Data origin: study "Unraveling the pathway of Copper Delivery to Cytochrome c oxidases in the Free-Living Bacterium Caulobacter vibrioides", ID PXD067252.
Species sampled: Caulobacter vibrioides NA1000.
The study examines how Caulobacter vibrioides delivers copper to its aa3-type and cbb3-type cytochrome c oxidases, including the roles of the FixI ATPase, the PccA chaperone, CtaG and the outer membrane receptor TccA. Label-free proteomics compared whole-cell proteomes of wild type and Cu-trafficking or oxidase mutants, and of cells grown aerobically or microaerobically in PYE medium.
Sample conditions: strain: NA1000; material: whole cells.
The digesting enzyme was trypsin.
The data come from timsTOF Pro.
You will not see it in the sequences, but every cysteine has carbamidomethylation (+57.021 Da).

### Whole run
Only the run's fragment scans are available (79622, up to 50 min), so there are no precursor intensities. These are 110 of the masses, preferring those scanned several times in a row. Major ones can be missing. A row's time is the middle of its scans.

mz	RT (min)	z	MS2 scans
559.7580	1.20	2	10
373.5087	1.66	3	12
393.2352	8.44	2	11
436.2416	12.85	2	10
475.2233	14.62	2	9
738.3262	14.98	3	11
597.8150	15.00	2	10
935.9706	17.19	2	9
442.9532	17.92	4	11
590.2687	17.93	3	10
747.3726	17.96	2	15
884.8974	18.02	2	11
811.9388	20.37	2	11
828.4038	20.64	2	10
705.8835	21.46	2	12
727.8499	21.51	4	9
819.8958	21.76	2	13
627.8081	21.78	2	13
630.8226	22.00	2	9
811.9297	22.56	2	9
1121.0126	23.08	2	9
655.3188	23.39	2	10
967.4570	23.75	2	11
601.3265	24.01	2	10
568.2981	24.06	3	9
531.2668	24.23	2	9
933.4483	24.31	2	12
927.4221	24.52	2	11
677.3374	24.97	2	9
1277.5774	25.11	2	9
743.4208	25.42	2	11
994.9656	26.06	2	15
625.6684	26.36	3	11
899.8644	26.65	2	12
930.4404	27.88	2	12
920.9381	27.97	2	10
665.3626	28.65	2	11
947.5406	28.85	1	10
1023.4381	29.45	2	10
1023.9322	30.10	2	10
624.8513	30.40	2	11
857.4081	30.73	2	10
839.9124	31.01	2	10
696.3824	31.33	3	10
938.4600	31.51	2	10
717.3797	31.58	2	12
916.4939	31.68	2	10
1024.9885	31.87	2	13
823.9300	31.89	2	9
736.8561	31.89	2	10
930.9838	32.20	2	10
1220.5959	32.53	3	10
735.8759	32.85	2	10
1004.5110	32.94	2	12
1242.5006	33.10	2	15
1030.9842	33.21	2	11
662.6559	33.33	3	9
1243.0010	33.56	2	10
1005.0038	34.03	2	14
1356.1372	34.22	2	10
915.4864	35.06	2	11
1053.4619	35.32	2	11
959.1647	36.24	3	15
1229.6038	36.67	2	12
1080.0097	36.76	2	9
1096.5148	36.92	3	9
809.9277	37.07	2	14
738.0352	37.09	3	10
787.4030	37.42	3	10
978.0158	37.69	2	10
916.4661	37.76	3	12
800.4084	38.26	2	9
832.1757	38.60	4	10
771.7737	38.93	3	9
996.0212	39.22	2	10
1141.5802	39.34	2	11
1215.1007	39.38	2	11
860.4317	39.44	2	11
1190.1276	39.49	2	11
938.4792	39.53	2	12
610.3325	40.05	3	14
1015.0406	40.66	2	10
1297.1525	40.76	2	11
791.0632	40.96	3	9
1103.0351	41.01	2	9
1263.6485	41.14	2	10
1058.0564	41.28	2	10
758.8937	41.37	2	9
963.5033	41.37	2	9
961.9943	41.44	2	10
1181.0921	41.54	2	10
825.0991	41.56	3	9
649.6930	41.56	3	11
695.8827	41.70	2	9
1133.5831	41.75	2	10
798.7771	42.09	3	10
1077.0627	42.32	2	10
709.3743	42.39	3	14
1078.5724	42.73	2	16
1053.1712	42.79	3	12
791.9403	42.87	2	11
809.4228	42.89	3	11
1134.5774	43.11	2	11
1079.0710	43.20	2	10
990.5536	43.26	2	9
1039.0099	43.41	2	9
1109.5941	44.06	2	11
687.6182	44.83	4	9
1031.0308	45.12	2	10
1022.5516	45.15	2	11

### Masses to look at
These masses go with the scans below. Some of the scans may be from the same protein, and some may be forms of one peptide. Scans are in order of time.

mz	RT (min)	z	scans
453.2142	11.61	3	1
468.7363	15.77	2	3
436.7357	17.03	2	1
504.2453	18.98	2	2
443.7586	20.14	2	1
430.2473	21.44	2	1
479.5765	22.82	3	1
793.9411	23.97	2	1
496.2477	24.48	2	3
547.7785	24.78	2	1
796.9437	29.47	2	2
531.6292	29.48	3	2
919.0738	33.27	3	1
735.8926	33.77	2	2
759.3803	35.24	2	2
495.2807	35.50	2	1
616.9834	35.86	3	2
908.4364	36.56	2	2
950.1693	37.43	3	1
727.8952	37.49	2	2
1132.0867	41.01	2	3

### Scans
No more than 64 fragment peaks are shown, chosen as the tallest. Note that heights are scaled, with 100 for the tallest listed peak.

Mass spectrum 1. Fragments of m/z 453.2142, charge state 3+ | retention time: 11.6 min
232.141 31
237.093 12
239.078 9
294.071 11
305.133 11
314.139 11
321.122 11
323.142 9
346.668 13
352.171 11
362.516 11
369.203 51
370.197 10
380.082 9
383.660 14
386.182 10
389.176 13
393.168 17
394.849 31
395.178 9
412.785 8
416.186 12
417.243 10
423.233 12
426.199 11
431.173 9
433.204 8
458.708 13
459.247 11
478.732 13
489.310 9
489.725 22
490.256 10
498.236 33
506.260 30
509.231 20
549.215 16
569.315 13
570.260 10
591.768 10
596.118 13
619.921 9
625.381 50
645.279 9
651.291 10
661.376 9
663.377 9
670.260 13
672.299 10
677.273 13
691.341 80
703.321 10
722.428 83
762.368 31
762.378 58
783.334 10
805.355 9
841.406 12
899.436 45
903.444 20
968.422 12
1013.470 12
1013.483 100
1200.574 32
What each peak is:
ion	m/z
y2	232.141
y3	369.203
y4	506.260
y6	691.341
y7	762.378
y8	899.436
y9^2+	478.732
y10	1013.483
y3-17	352.171
y11-17^2+	591.768
Candidate peptides:
  SAWGGHAGQHHGR [99%]
Source protein: PadR-family transcriptional regulator (CCNA_03805, A0A0H3CG28)

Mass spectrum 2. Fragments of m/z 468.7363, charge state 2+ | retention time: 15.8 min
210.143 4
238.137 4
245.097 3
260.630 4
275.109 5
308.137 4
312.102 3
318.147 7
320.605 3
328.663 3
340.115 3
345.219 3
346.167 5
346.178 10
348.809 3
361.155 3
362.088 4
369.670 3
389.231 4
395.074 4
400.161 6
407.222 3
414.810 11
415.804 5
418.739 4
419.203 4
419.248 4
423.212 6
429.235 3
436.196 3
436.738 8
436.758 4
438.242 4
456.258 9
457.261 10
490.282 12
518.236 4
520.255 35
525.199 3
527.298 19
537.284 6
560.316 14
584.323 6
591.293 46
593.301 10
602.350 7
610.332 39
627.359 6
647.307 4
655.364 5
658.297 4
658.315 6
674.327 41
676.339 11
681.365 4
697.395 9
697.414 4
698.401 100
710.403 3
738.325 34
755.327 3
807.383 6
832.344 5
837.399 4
What each peak is:
ion	m/z
y4	520.255
y4^2+	260.630
y5	591.293
y6	738.325
y6^2+	369.670
y7	837.399
y7^2+	419.203
b3	346.178
y4-64	456.258
y5-64	527.298
y6-64	674.327
y6-17^2+	361.155
precursor-64^2+	436.738
VM[+15.9949]A internal	318.147
Candidate peptides:
  VVM[+15.9949]APM[+15.9949]TR [95%]
Source protein: Old yellow enzyme (OYE)-family NADH:flavin oxidoreductase (CCNA_02213, A0A0H3C8H7)

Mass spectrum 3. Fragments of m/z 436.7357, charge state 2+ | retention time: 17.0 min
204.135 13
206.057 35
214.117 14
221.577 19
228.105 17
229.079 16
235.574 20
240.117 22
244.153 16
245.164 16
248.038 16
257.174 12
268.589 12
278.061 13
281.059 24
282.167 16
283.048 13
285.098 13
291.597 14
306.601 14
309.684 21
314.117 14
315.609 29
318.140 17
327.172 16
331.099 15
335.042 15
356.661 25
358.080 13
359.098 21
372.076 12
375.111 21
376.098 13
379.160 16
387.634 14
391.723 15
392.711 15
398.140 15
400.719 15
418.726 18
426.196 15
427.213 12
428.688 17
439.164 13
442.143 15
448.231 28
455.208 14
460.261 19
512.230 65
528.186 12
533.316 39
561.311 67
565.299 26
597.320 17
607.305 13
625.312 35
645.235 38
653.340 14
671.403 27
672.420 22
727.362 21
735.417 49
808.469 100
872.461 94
What each peak is:
ion	m/z
y5	565.299
y7	735.417
b4	455.208
b4^2+	228.105
b5	512.230
b6	625.312
b5-64	448.231
b6-64	561.311
b6-18	607.305
a4	427.213
a6	597.320
precursor	872.461
Candidate peptides:
  HGIM[+15.9949]GLTK [99%]
Source protein: D-xylose 1-dehydrogenase (CCNA_03495, A0A0H3CDF4)

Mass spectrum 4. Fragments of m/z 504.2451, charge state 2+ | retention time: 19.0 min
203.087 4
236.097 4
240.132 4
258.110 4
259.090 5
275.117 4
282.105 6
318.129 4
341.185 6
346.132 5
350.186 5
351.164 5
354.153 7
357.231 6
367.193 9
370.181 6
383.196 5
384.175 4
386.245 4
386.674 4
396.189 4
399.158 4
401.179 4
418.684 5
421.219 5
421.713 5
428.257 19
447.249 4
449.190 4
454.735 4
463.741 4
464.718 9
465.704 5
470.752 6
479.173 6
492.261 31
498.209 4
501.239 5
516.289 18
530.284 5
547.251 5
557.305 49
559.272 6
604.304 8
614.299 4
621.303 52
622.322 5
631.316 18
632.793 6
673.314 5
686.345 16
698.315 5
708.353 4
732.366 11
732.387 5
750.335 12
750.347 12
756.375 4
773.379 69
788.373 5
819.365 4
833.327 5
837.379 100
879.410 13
What each peak is:
ion	m/z
y3	421.219
y4	492.261
y5	621.303
y6	750.347
y7	837.379
y5-64	557.305
y6-64	686.345
y7-64	773.379
y7-18	819.365
b3-18	240.132
Candidate peptides:
  GISEEAVM[+15.9949]R [99%]
Source protein: D-xylose 1-dehydrogenase (CCNA_03495, A0A0H3CDF4)

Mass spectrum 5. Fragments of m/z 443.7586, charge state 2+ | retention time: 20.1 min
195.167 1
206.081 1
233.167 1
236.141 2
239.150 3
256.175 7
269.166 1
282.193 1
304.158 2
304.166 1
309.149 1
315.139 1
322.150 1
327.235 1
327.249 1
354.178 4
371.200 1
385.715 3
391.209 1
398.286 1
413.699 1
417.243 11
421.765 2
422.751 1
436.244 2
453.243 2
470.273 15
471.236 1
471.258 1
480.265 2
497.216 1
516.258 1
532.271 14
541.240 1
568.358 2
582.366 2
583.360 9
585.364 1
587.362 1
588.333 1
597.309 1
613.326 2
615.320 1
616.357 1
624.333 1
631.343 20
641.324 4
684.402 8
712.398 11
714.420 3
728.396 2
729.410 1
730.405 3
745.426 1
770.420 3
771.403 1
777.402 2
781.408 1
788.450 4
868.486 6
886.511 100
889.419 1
What each peak is:
ion	m/z
y2	304.158
y3	417.243
y4	532.271
y5	631.343
b2	256.175
b4	470.273
b5	583.360
b6	712.398
y5-18	613.326
y6-17	770.420
y6-17^2+	385.715
b2-17	239.150
b4-17	453.243
a3	327.249
a6	684.402
precursor	886.511
RVD internal	371.200
Candidate peptides:
  VRVDLER [98%]
Source protein: Thiamine-monophosphate kinase (thiL, Q9A8J2)

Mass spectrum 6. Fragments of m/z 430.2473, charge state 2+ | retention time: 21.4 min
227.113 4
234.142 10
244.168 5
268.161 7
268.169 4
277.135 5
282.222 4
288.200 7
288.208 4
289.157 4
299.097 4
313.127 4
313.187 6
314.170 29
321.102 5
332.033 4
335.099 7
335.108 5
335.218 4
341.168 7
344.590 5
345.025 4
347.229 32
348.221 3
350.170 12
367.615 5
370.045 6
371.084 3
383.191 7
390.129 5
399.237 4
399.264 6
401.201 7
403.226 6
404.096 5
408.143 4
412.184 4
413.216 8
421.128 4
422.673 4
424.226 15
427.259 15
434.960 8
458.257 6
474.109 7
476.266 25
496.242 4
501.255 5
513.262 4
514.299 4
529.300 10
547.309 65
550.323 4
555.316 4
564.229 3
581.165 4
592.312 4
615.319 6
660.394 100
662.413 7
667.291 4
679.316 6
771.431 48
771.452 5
What each peak is:
ion	m/z
y2	234.142
y3	347.229
y4	476.266
y5	547.309
y6	660.394
b3	313.187
b5	513.262
y4-18	458.257
y5-18	529.300
y7-17	771.431
b5-17	496.242
IAE internal	314.170
AELS internal	401.201
Candidate peptides:
  AQIAELSK [99%]
Source protein: UPF0246 protein CCNA_03496 (CCNA_03496, B8H5B6)

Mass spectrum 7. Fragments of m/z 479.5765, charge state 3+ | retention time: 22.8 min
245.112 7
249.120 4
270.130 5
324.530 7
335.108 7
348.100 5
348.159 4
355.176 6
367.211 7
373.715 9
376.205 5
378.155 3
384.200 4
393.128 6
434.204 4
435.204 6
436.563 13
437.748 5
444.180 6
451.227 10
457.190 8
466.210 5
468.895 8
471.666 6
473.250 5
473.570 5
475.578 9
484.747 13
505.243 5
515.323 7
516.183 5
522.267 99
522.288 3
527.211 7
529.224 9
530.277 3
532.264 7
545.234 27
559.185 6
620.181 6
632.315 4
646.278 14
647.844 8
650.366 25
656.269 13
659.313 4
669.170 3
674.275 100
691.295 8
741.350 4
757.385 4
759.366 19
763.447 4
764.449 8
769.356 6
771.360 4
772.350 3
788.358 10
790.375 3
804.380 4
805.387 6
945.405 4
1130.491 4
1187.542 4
What each peak is:
ion	m/z
y3	451.227
y4	522.267
y5	650.366
y6	763.447
y11^3+	436.563
b5	545.234
b6	674.275
y3-17	434.204
y4-17	505.243
y6-17^2+	373.715
y7-18^2+	437.748
b6-18	656.269
b7-18	769.356
b9-18^2+	484.747
a6	646.278
precursor-18^3+	473.570
AFE internal	348.159
Candidate peptides:
  EGRSDELKAFER [90%]
Source protein: Old yellow enzyme (OYE)-family NADH:flavin oxidoreductase (CCNA_02213, A0A0H3C8H7)

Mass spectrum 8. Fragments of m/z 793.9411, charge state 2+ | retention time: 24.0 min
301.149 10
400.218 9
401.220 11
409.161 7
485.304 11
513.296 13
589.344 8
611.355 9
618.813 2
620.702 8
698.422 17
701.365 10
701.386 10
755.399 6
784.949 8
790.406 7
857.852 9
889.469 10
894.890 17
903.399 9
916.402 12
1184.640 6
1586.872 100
What each peak is:
ion	m/z
y8	790.406
y9	889.469
y14^2+	701.386
b3	301.149
b4	400.218
b5	513.296
b7	698.422
precursor-18^2+	784.949
precursor	1586.872
Candidate peptides:
  GKDVLGKVDSPSGLSK [90%]
Source protein: Old yellow enzyme (OYE)-family NADH:flavin oxidoreductase (CCNA_02213, A0A0H3C8H7)

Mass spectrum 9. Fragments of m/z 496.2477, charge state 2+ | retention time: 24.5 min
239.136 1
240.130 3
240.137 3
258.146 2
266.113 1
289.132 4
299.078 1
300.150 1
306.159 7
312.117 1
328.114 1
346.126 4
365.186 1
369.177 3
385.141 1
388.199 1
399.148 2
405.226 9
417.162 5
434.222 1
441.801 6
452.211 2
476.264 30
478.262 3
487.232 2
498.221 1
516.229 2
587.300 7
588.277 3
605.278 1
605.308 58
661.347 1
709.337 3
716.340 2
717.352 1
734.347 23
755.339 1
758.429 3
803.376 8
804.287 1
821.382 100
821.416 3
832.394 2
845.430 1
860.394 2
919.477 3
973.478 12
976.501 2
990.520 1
Relative to scan 4, this peptide measures about 15.99 Da lighter. Moved by the same mass: that scan's y3 to 405.226, y4 to 476.264, y5 to 605.308, y6 to 734.347, y7 to 821.382.
What each peak is:
ion	m/z
y2	306.159
y3	405.226
y4	476.264
y5	605.308
y6	734.347
y7	821.382
b3	258.146
b5	516.229
y2-17	289.132
y3-17	388.199
y5-18	587.300
y5-17	588.277
y6-18	716.340
y7-18	803.376
b3-18	240.137
b4-18	369.177
b5-18	498.221
SEE-18 internal	328.114
SEE internal	346.126
SEEA internal	417.162
Candidate peptides:
  GISEEAVMR [99%]
Source protein: D-xylose 1-dehydrogenase (CCNA_03495, A0A0H3CDF4)

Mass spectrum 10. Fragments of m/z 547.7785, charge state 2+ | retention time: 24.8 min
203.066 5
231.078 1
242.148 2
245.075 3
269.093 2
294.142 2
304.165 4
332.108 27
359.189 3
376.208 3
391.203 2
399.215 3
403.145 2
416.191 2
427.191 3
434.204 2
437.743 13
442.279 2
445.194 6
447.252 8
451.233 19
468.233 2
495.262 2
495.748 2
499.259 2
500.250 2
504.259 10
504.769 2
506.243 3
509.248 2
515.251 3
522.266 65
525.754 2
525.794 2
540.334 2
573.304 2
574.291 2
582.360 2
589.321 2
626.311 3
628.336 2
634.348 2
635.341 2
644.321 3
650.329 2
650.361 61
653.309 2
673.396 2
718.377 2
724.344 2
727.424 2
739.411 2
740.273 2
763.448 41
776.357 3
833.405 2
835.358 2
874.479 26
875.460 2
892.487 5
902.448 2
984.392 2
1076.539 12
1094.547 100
Against scan 7, the neutral mass is about 342.17 Da lighter. Recurring here: that scan's y3, y4, y5 and y6. Shifted by that mass: scan 7's b5 to 203.066 (b2 here), b6 to 332.108 (b3 here).
What each peak is:
ion	m/z
y2	304.165
y3	451.233
y4	522.266
y5	650.361
y6	763.448
y7	892.487
y8^2+	504.259
b2	203.066
b3	332.108
b4	445.194
b6	644.321
y3-17	434.204
y7-18	874.479
y7-17	875.460
y7-18^2+	437.743
y8-18^2+	495.262
y8-17^2+	495.748
b6-18	626.311
precursor	1094.547
DE internal	245.075
Candidate peptides:
  SDELKAFER [99%]
Source protein: Old yellow enzyme (OYE)-family NADH:flavin oxidoreductase (CCNA_02213, A0A0H3C8H7)

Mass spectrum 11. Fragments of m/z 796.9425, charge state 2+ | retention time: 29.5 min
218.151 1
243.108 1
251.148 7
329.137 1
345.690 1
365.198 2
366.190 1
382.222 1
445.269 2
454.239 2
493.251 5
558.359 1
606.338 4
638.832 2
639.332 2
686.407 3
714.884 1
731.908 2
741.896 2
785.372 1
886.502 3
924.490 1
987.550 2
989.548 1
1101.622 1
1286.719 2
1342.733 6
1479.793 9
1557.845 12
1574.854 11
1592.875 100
What each peak is:
ion	m/z
y2	218.151
y5	445.269
y6	558.359
y7	686.407
y9	886.502
y10	987.550
y14	1342.733
y15	1479.793
b2	251.148
b4	365.198
b5	493.251
b6	606.338
b9^2+	454.239
b13^2+	638.832
b15-18^2+	714.884
precursor	1592.875
GGQ internal	243.108
b13^2+ M+1	639.332
Candidate peptides:
  LHGGQLTAEQIAGVAK [99%]
Source protein: PadR-family transcriptional regulator (CCNA_03805, A0A0H3CG28)

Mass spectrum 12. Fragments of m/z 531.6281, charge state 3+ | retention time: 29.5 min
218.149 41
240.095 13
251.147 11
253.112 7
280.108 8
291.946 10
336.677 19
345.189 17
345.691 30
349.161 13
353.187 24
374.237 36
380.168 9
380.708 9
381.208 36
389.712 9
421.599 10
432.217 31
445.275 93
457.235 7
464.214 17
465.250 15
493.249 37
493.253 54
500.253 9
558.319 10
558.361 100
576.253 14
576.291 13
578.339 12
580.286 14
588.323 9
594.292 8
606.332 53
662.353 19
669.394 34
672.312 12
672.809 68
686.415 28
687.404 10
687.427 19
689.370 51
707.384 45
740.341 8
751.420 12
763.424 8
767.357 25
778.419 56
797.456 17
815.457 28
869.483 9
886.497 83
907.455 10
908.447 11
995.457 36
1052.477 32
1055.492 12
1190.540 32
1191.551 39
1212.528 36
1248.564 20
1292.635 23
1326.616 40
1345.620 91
The same neutral mass as scan 11, in a different charge state and at about the same time. The peaks in common include that scan's b2, b5, b6, y2, y5, y6, y7 and y9.
What each peak is:
ion	m/z
y2	218.149
y4	374.237
y5	445.275
y6	558.361
y7	686.415
y8	815.457
y9	886.497
b2	251.147
b5	493.253
b6	606.332
b7	707.384
b8	778.419
b8^2+	389.712
b9	907.455
y7-17	669.394
y8-18	797.456
y9-17	869.483
b6-18	588.323
b7-18	689.370
b7-18^2+	345.189
b8-18^2+	380.708
a6	578.339
HGGQ internal	380.168
Candidate peptides:
  LHGGQLTAEQIAGVAK [99%]
Source protein: PadR-family transcriptional regulator (CCNA_03805, A0A0H3CG28)

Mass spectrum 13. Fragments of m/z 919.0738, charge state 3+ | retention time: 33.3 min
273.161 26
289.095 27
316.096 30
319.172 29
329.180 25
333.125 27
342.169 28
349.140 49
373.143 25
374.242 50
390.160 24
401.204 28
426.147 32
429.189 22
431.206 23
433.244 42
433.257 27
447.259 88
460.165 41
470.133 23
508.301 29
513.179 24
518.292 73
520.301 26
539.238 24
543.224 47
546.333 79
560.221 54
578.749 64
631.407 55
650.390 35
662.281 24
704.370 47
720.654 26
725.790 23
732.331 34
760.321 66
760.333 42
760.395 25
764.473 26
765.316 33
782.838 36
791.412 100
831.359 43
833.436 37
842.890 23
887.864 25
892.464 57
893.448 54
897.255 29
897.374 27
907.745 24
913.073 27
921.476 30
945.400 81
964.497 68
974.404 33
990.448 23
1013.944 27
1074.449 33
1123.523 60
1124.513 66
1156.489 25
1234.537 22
What each peak is:
ion	m/z
y4	447.259
y5	518.292
y6	704.370
y7	791.412
y8	892.464
y10	1123.523
b4	401.204
b7	760.333
b8	831.359
b9	945.400
b10	1074.449
y3-17	329.180
y11-17	1234.537
y14-18^2+	782.838
y16-17^2+	897.374
b5-18	543.224
b11-17	1156.489
precursor-18^3+	913.073
CAT internal	333.125
SDEQ internal	460.165
Candidate peptides:
  SLAECQAANEVSDEQCATSWATAQK [90%]
Source protein: Conserved hypothetical membrane protein (CCNA_02451, A0A0H3CAP1)

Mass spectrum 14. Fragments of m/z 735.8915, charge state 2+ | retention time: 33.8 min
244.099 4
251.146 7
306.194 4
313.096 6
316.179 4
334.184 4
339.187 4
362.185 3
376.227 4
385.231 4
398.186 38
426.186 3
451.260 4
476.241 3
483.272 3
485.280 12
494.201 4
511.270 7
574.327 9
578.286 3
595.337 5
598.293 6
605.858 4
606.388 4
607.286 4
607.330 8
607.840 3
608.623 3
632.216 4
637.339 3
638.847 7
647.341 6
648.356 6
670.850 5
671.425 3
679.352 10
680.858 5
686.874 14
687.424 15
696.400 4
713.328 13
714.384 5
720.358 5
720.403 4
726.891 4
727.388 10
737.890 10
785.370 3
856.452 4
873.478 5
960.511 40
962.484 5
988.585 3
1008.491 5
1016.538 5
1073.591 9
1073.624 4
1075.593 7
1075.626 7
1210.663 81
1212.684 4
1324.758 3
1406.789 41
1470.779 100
What each peak is:
ion	m/z
y5	574.327
y6	687.424
y8	873.478
y9	960.511
y10	1073.591
y11	1210.663
y12^2+	679.352
b3	398.186
b4	511.270
b5	598.293
b6	713.328
y4-18	485.280
y8-17	856.452
a4	483.272
precursor-18^2+	726.891
precursor-17^2+	727.388
precursor	1470.779
Candidate peptides:
  LM[+15.9949]HISDALATLNR [99%]
Source protein: UPF0246 protein CCNA_03496 (CCNA_03496, B8H5B6)

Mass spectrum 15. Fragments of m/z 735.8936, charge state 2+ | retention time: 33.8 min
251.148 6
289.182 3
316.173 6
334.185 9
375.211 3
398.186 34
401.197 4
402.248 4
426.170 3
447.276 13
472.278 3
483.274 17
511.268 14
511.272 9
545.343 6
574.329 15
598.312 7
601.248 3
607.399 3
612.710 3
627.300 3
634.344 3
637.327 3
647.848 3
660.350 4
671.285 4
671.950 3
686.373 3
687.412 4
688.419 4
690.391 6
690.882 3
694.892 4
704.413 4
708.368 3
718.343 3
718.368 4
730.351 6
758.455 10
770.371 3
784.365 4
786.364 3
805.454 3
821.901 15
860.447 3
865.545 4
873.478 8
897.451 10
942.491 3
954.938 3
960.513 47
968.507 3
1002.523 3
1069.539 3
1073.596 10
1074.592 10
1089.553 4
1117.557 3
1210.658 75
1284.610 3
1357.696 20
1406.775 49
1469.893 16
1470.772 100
The same precursor as scan 14 and at about the same time. Shared peaks include scan 14's b3, b4, y5, y6, y8, y9, y10 and y11.
What each peak is:
ion	m/z
y3	402.248
y5	574.329
y6	687.412
y7	758.455
y8	873.478
y9	960.513
y10	1073.596
y11	1210.658
y12	1357.696
b3	398.186
b4	511.268
b5	598.312
b7	784.365
b8	897.451
b10	1069.539
y9-18	942.491
b3-64	334.185
a4	483.274
precursor	1470.772
HI internal	251.148
y10 M+1	1074.592
Candidate peptides:
  LM[+15.9949]HISDALATLNR [99%]
Source protein: UPF0246 protein CCNA_03496 (CCNA_03496, B8H5B6)

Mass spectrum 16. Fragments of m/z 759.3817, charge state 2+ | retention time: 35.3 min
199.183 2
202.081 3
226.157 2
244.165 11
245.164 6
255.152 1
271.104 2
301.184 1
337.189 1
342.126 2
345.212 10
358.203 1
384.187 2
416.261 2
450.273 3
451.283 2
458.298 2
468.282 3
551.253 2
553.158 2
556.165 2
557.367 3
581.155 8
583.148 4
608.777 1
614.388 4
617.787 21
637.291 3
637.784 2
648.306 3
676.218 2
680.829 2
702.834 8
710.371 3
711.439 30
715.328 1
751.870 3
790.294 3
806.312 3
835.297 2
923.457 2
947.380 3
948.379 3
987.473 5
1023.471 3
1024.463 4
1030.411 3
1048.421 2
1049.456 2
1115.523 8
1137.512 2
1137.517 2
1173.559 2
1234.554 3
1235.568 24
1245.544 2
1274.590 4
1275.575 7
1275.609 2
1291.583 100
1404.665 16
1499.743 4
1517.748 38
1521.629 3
What each peak is: none
Candidate peptides: none found

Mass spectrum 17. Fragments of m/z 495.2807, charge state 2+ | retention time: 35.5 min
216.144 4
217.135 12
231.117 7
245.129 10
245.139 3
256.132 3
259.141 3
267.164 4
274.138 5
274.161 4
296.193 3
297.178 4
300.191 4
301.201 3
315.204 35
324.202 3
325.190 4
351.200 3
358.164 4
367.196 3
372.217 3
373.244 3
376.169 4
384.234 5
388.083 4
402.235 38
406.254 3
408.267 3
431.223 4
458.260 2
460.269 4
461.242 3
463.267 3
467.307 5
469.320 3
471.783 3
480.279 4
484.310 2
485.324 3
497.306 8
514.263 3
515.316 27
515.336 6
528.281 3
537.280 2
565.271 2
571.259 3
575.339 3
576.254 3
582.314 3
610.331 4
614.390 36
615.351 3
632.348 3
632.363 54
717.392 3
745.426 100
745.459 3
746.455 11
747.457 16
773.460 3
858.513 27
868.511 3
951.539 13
What each peak is:
ion	m/z
y3	315.204
y4	402.235
y5	515.316
y6	614.390
y7	745.426
y8	858.513
b2	245.129
b3	376.169
y5-18	497.306
b3-18	358.164
a2	217.135
MV internal	231.117
VIS internal	300.191
Candidate peptides:
  MLMVISPAK [99%]
Source protein: UPF0246 protein CCNA_03496 (CCNA_03496, B8H5B6)

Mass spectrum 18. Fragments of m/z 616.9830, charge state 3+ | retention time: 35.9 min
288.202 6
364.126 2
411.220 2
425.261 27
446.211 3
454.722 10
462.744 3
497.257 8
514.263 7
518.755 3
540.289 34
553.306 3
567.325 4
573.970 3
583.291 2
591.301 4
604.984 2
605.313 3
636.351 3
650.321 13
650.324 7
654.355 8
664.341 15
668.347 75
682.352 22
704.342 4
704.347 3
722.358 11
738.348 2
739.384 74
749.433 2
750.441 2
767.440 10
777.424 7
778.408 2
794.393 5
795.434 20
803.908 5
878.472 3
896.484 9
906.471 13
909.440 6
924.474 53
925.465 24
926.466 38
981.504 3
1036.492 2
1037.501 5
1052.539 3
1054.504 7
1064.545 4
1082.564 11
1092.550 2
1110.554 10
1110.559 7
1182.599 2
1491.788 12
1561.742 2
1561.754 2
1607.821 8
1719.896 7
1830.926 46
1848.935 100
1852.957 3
What each peak is:
ion	m/z
y2	288.202
y3	425.261
y4	540.289
y5	668.347
y6	739.384
y7	925.465
y8	1054.504
y12	1491.788
y13^2+	803.908
y14	1719.896
y14^3+	573.970
b4	514.263
b6	682.352
b7	795.434
b8	924.474
b8^2+	462.744
b9	1110.559
b10^2+	591.301
b13	1561.742
y6-17	722.358
y7-17^2+	454.722
y8-18	1036.492
y8-18^2+	518.755
b6-18	664.341
b7-18	777.424
b7-17	778.408
b8-18	906.471
b9-18	1092.550
a6	654.355
a7	767.440
a8	896.484
a9	1082.564
precursor	1848.935
Candidate peptides:
  ELDRPALEWAQDHLR [99%]
Source protein: UPF0246 protein CCNA_03496 (CCNA_03496, B8H5B6)

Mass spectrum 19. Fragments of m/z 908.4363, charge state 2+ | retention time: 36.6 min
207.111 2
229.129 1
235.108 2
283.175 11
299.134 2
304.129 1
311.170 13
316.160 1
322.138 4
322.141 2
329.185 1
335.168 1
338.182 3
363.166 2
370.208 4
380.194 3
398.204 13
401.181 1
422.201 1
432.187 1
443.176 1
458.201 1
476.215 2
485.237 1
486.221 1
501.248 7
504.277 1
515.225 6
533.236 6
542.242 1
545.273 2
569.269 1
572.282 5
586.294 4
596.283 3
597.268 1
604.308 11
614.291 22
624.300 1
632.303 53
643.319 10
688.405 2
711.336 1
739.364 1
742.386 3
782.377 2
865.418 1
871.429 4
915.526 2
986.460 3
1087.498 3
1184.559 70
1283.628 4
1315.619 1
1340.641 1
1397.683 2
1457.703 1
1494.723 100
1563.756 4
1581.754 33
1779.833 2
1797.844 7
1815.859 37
What each peak is:
ion	m/z
y2	338.182
y3	501.248
y4	572.282
y5	643.319
y6	742.386
y7	871.429
y8	986.460
y9	1087.498
y10	1184.559
y11	1283.628
y12	1340.641
y13	1397.683
y14	1494.723
y15	1581.754
b2	235.108
b3	322.141
b5	476.215
b6	533.236
b7	632.303
b14	1315.619
y15-18	1563.756
y15-18^2+	782.377
b3-18	304.129
b4-18	401.181
b5-18	458.201
b6-18	515.225
b7-18	614.291
a2	207.111
a7	604.308
precursor	1815.859
SPGG internal	299.134
PGGV internal	311.170
PTDE internal	443.176
Candidate peptides:
  SFSPGGVPTDEVAAYYR [99%]
Source protein: Old yellow enzyme (OYE)-family NADH:flavin oxidoreductase (CCNA_02213, A0A0H3C8H7)

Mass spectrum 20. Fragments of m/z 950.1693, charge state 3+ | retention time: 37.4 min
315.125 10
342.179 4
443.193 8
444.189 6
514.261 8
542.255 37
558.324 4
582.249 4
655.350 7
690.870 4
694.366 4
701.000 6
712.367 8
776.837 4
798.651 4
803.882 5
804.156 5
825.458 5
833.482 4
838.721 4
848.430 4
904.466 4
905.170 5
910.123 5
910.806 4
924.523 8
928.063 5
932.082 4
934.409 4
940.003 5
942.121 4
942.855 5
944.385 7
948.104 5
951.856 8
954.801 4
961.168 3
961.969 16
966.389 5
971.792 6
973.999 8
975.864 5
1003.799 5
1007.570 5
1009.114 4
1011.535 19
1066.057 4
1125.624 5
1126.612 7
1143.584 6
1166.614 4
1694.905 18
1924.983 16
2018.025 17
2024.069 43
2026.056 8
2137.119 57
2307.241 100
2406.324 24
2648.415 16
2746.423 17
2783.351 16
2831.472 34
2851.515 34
What each peak is:
ion	m/z
y12^2+	655.350
y13^2+	690.870
y17	1694.905
y19	1924.983
y20	2024.069
y21	2137.119
y22^2+	1125.624
y23	2307.241
y24	2406.324
y26	2648.415
b3	315.125
b4	443.193
b5	542.255
b7	712.367
b8	825.458
b9	924.523
b6-17	582.249
b10-18	1007.570
a5	514.261
NQV internal	342.179
Candidate peptides:
  AENQVGLIVTEGTGVARPASLNDANVPR [90%]
Source protein: Old yellow enzyme (OYE)-family NADH:flavin oxidoreductase (CCNA_02213, A0A0H3C8H7)

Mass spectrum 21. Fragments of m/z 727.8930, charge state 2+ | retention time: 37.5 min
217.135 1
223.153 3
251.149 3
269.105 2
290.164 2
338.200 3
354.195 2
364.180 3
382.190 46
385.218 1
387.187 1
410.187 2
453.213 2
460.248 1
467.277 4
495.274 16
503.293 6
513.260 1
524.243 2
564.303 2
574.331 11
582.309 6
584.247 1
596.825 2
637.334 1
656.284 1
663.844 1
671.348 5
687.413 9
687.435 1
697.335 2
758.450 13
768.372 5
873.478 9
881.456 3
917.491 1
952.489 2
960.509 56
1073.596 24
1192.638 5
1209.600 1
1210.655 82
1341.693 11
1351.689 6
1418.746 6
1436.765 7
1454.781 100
Compared with scan 14, the neutral mass is about 16.00 Da lighter. The peaks in common include that scan's y5, y6, y8, y9, y10 and y11. Shifted by that mass, divided by the ion's charge: that scan's b3 to 382.190, b4 to 495.274, b5 to 582.309, b6 to 697.335, y12^2+ to 671.348.
What each peak is:
ion	m/z
y4	503.293
y5	574.331
y6	687.413
y7	758.450
y8	873.478
y9	960.509
y10	1073.596
y11	1210.655
y12	1341.693
y12^2+	671.348
b3	382.190
b4	495.274
b5	582.309
b6	697.335
b7	768.372
b8	881.456
b9	952.489
y3-17	385.218
y11-18	1192.638
y11-18^2+	596.825
b3-18	364.180
a2	217.135
a3	354.195
a4	467.277
precursor	1454.781
HI-28 internal	223.153
HI internal	251.149
MH internal	269.105
ISDA internal	387.187
Candidate peptides:
  LMHISDALATLNR [99%]
Source protein: UPF0246 protein CCNA_03496 (CCNA_03496, B8H5B6)

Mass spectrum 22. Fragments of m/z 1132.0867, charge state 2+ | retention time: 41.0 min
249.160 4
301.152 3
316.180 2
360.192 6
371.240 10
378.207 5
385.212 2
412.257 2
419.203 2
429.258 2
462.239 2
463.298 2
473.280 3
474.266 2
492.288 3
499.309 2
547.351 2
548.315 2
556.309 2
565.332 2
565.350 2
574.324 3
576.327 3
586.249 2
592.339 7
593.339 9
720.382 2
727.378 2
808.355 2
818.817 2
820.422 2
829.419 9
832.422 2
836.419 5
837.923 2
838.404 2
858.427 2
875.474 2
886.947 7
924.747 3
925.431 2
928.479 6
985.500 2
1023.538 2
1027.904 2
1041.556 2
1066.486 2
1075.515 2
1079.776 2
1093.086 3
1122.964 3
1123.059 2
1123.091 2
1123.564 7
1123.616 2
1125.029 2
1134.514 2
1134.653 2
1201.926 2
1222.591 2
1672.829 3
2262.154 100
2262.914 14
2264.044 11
What each peak is:
ion	m/z
y3	371.240
y4	499.309
y7	829.419
y8	928.479
y9	1041.556
y15^2+	836.419
y16^2+	886.947
b3	378.207
b5	592.339
b10	1075.515
b11	1222.591
y18-17^2+	985.500
b3-18	360.192
b4-18	473.280
b5-18	574.324
a2	249.160
precursor-18^2+	1123.091
precursor-17^2+	1123.564
VSN internal	301.152
Candidate peptides:
  LYTITPEGEAFLVSNEQPVR [90%]
Source protein: PadR-family transcriptional regulator (CCNA_03805, A0A0H3CG28)

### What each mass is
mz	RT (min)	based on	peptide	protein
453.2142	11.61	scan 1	SAWGGHAGQHHGR	PadR-family transcriptional regulator (A0A0H3CG28)
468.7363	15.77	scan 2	VVM[+15.9949]APM[+15.9949]TR	Old yellow enzyme (OYE)-family NADH:flavin oxidoreductase (A0A0H3C8H7)
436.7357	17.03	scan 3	HGIM[+15.9949]GLTK	D-xylose 1-dehydrogenase (A0A0H3CDF4)
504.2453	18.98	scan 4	GISEEAVM[+15.9949]R	D-xylose 1-dehydrogenase (A0A0H3CDF4)
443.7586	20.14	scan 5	VRVDLER	thiL
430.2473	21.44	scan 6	AQIAELSK	CCNA_03496
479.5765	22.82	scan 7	EGRSDELKAFER	Old yellow enzyme (OYE)-family NADH:flavin oxidoreductase (A0A0H3C8H7)
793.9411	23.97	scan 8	GKDVLGKVDSPSGLSK	Old yellow enzyme (OYE)-family NADH:flavin oxidoreductase (A0A0H3C8H7)
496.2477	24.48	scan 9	GISEEAVMR	D-xylose 1-dehydrogenase (A0A0H3CDF4)
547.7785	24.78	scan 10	SDELKAFER	Old yellow enzyme (OYE)-family NADH:flavin oxidoreductase (A0A0H3C8H7)
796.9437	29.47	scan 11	LHGGQLTAEQIAGVAK	PadR-family transcriptional regulator (A0A0H3CG28)
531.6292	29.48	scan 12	LHGGQLTAEQIAGVAK	PadR-family transcriptional regulator (A0A0H3CG28)
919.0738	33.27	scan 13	SLAECQAANEVSDEQCATSWATAQK	Conserved hypothetical membrane protein (A0A0H3CAP1)
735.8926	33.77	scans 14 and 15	LM[+15.9949]HISDALATLNR	CCNA_03496
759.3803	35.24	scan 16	unknown	-
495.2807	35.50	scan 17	MLMVISPAK	CCNA_03496
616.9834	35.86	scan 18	ELDRPALEWAQDHLR	CCNA_03496
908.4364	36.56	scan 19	SFSPGGVPTDEVAAYYR	Old yellow enzyme (OYE)-family NADH:flavin oxidoreductase (A0A0H3C8H7)
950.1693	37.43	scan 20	AENQVGLIVTEGTGVARPASLNDANVPR	Old yellow enzyme (OYE)-family NADH:flavin oxidoreductase (A0A0H3C8H7)
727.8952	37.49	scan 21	LMHISDALATLNR	CCNA_03496
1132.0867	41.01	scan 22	LYTITPEGEAFLVSNEQPVR	PadR-family transcriptional regulator (A0A0H3CG28)

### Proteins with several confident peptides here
- Scans 1, 11, 12 and 22: 3 peptides of PadR-family transcriptional regulator (CCNA_03805, A0A0H3CG28). These scans cover residues 10-22, 111-130 and 165-180 of its 192 residues.
- Scans 2, 7, 8, 10, 19 and 20: 6 peptides of Old yellow enzyme (OYE)-family NADH:flavin oxidoreductase (CCNA_02213, A0A0H3C8H7). These scans cover residues 21-45, 48-75, 111-126 and 345-356 of its 363 residues.
- Scans 3, 4 and 9: 2 peptides of D-xylose 1-dehydrogenase (CCNA_03495, A0A0H3CDF4). These scans cover residues 165-172 and 210-218 of its 265 residues.
- Scans 6, 14, 15, 17, 18 and 21: 4 peptides of UPF0246 protein CCNA_03496 (CCNA_03496, B8H5B6). These scans cover residues 1-9, 29-36, 49-61 and 93-107 of its 255 residues.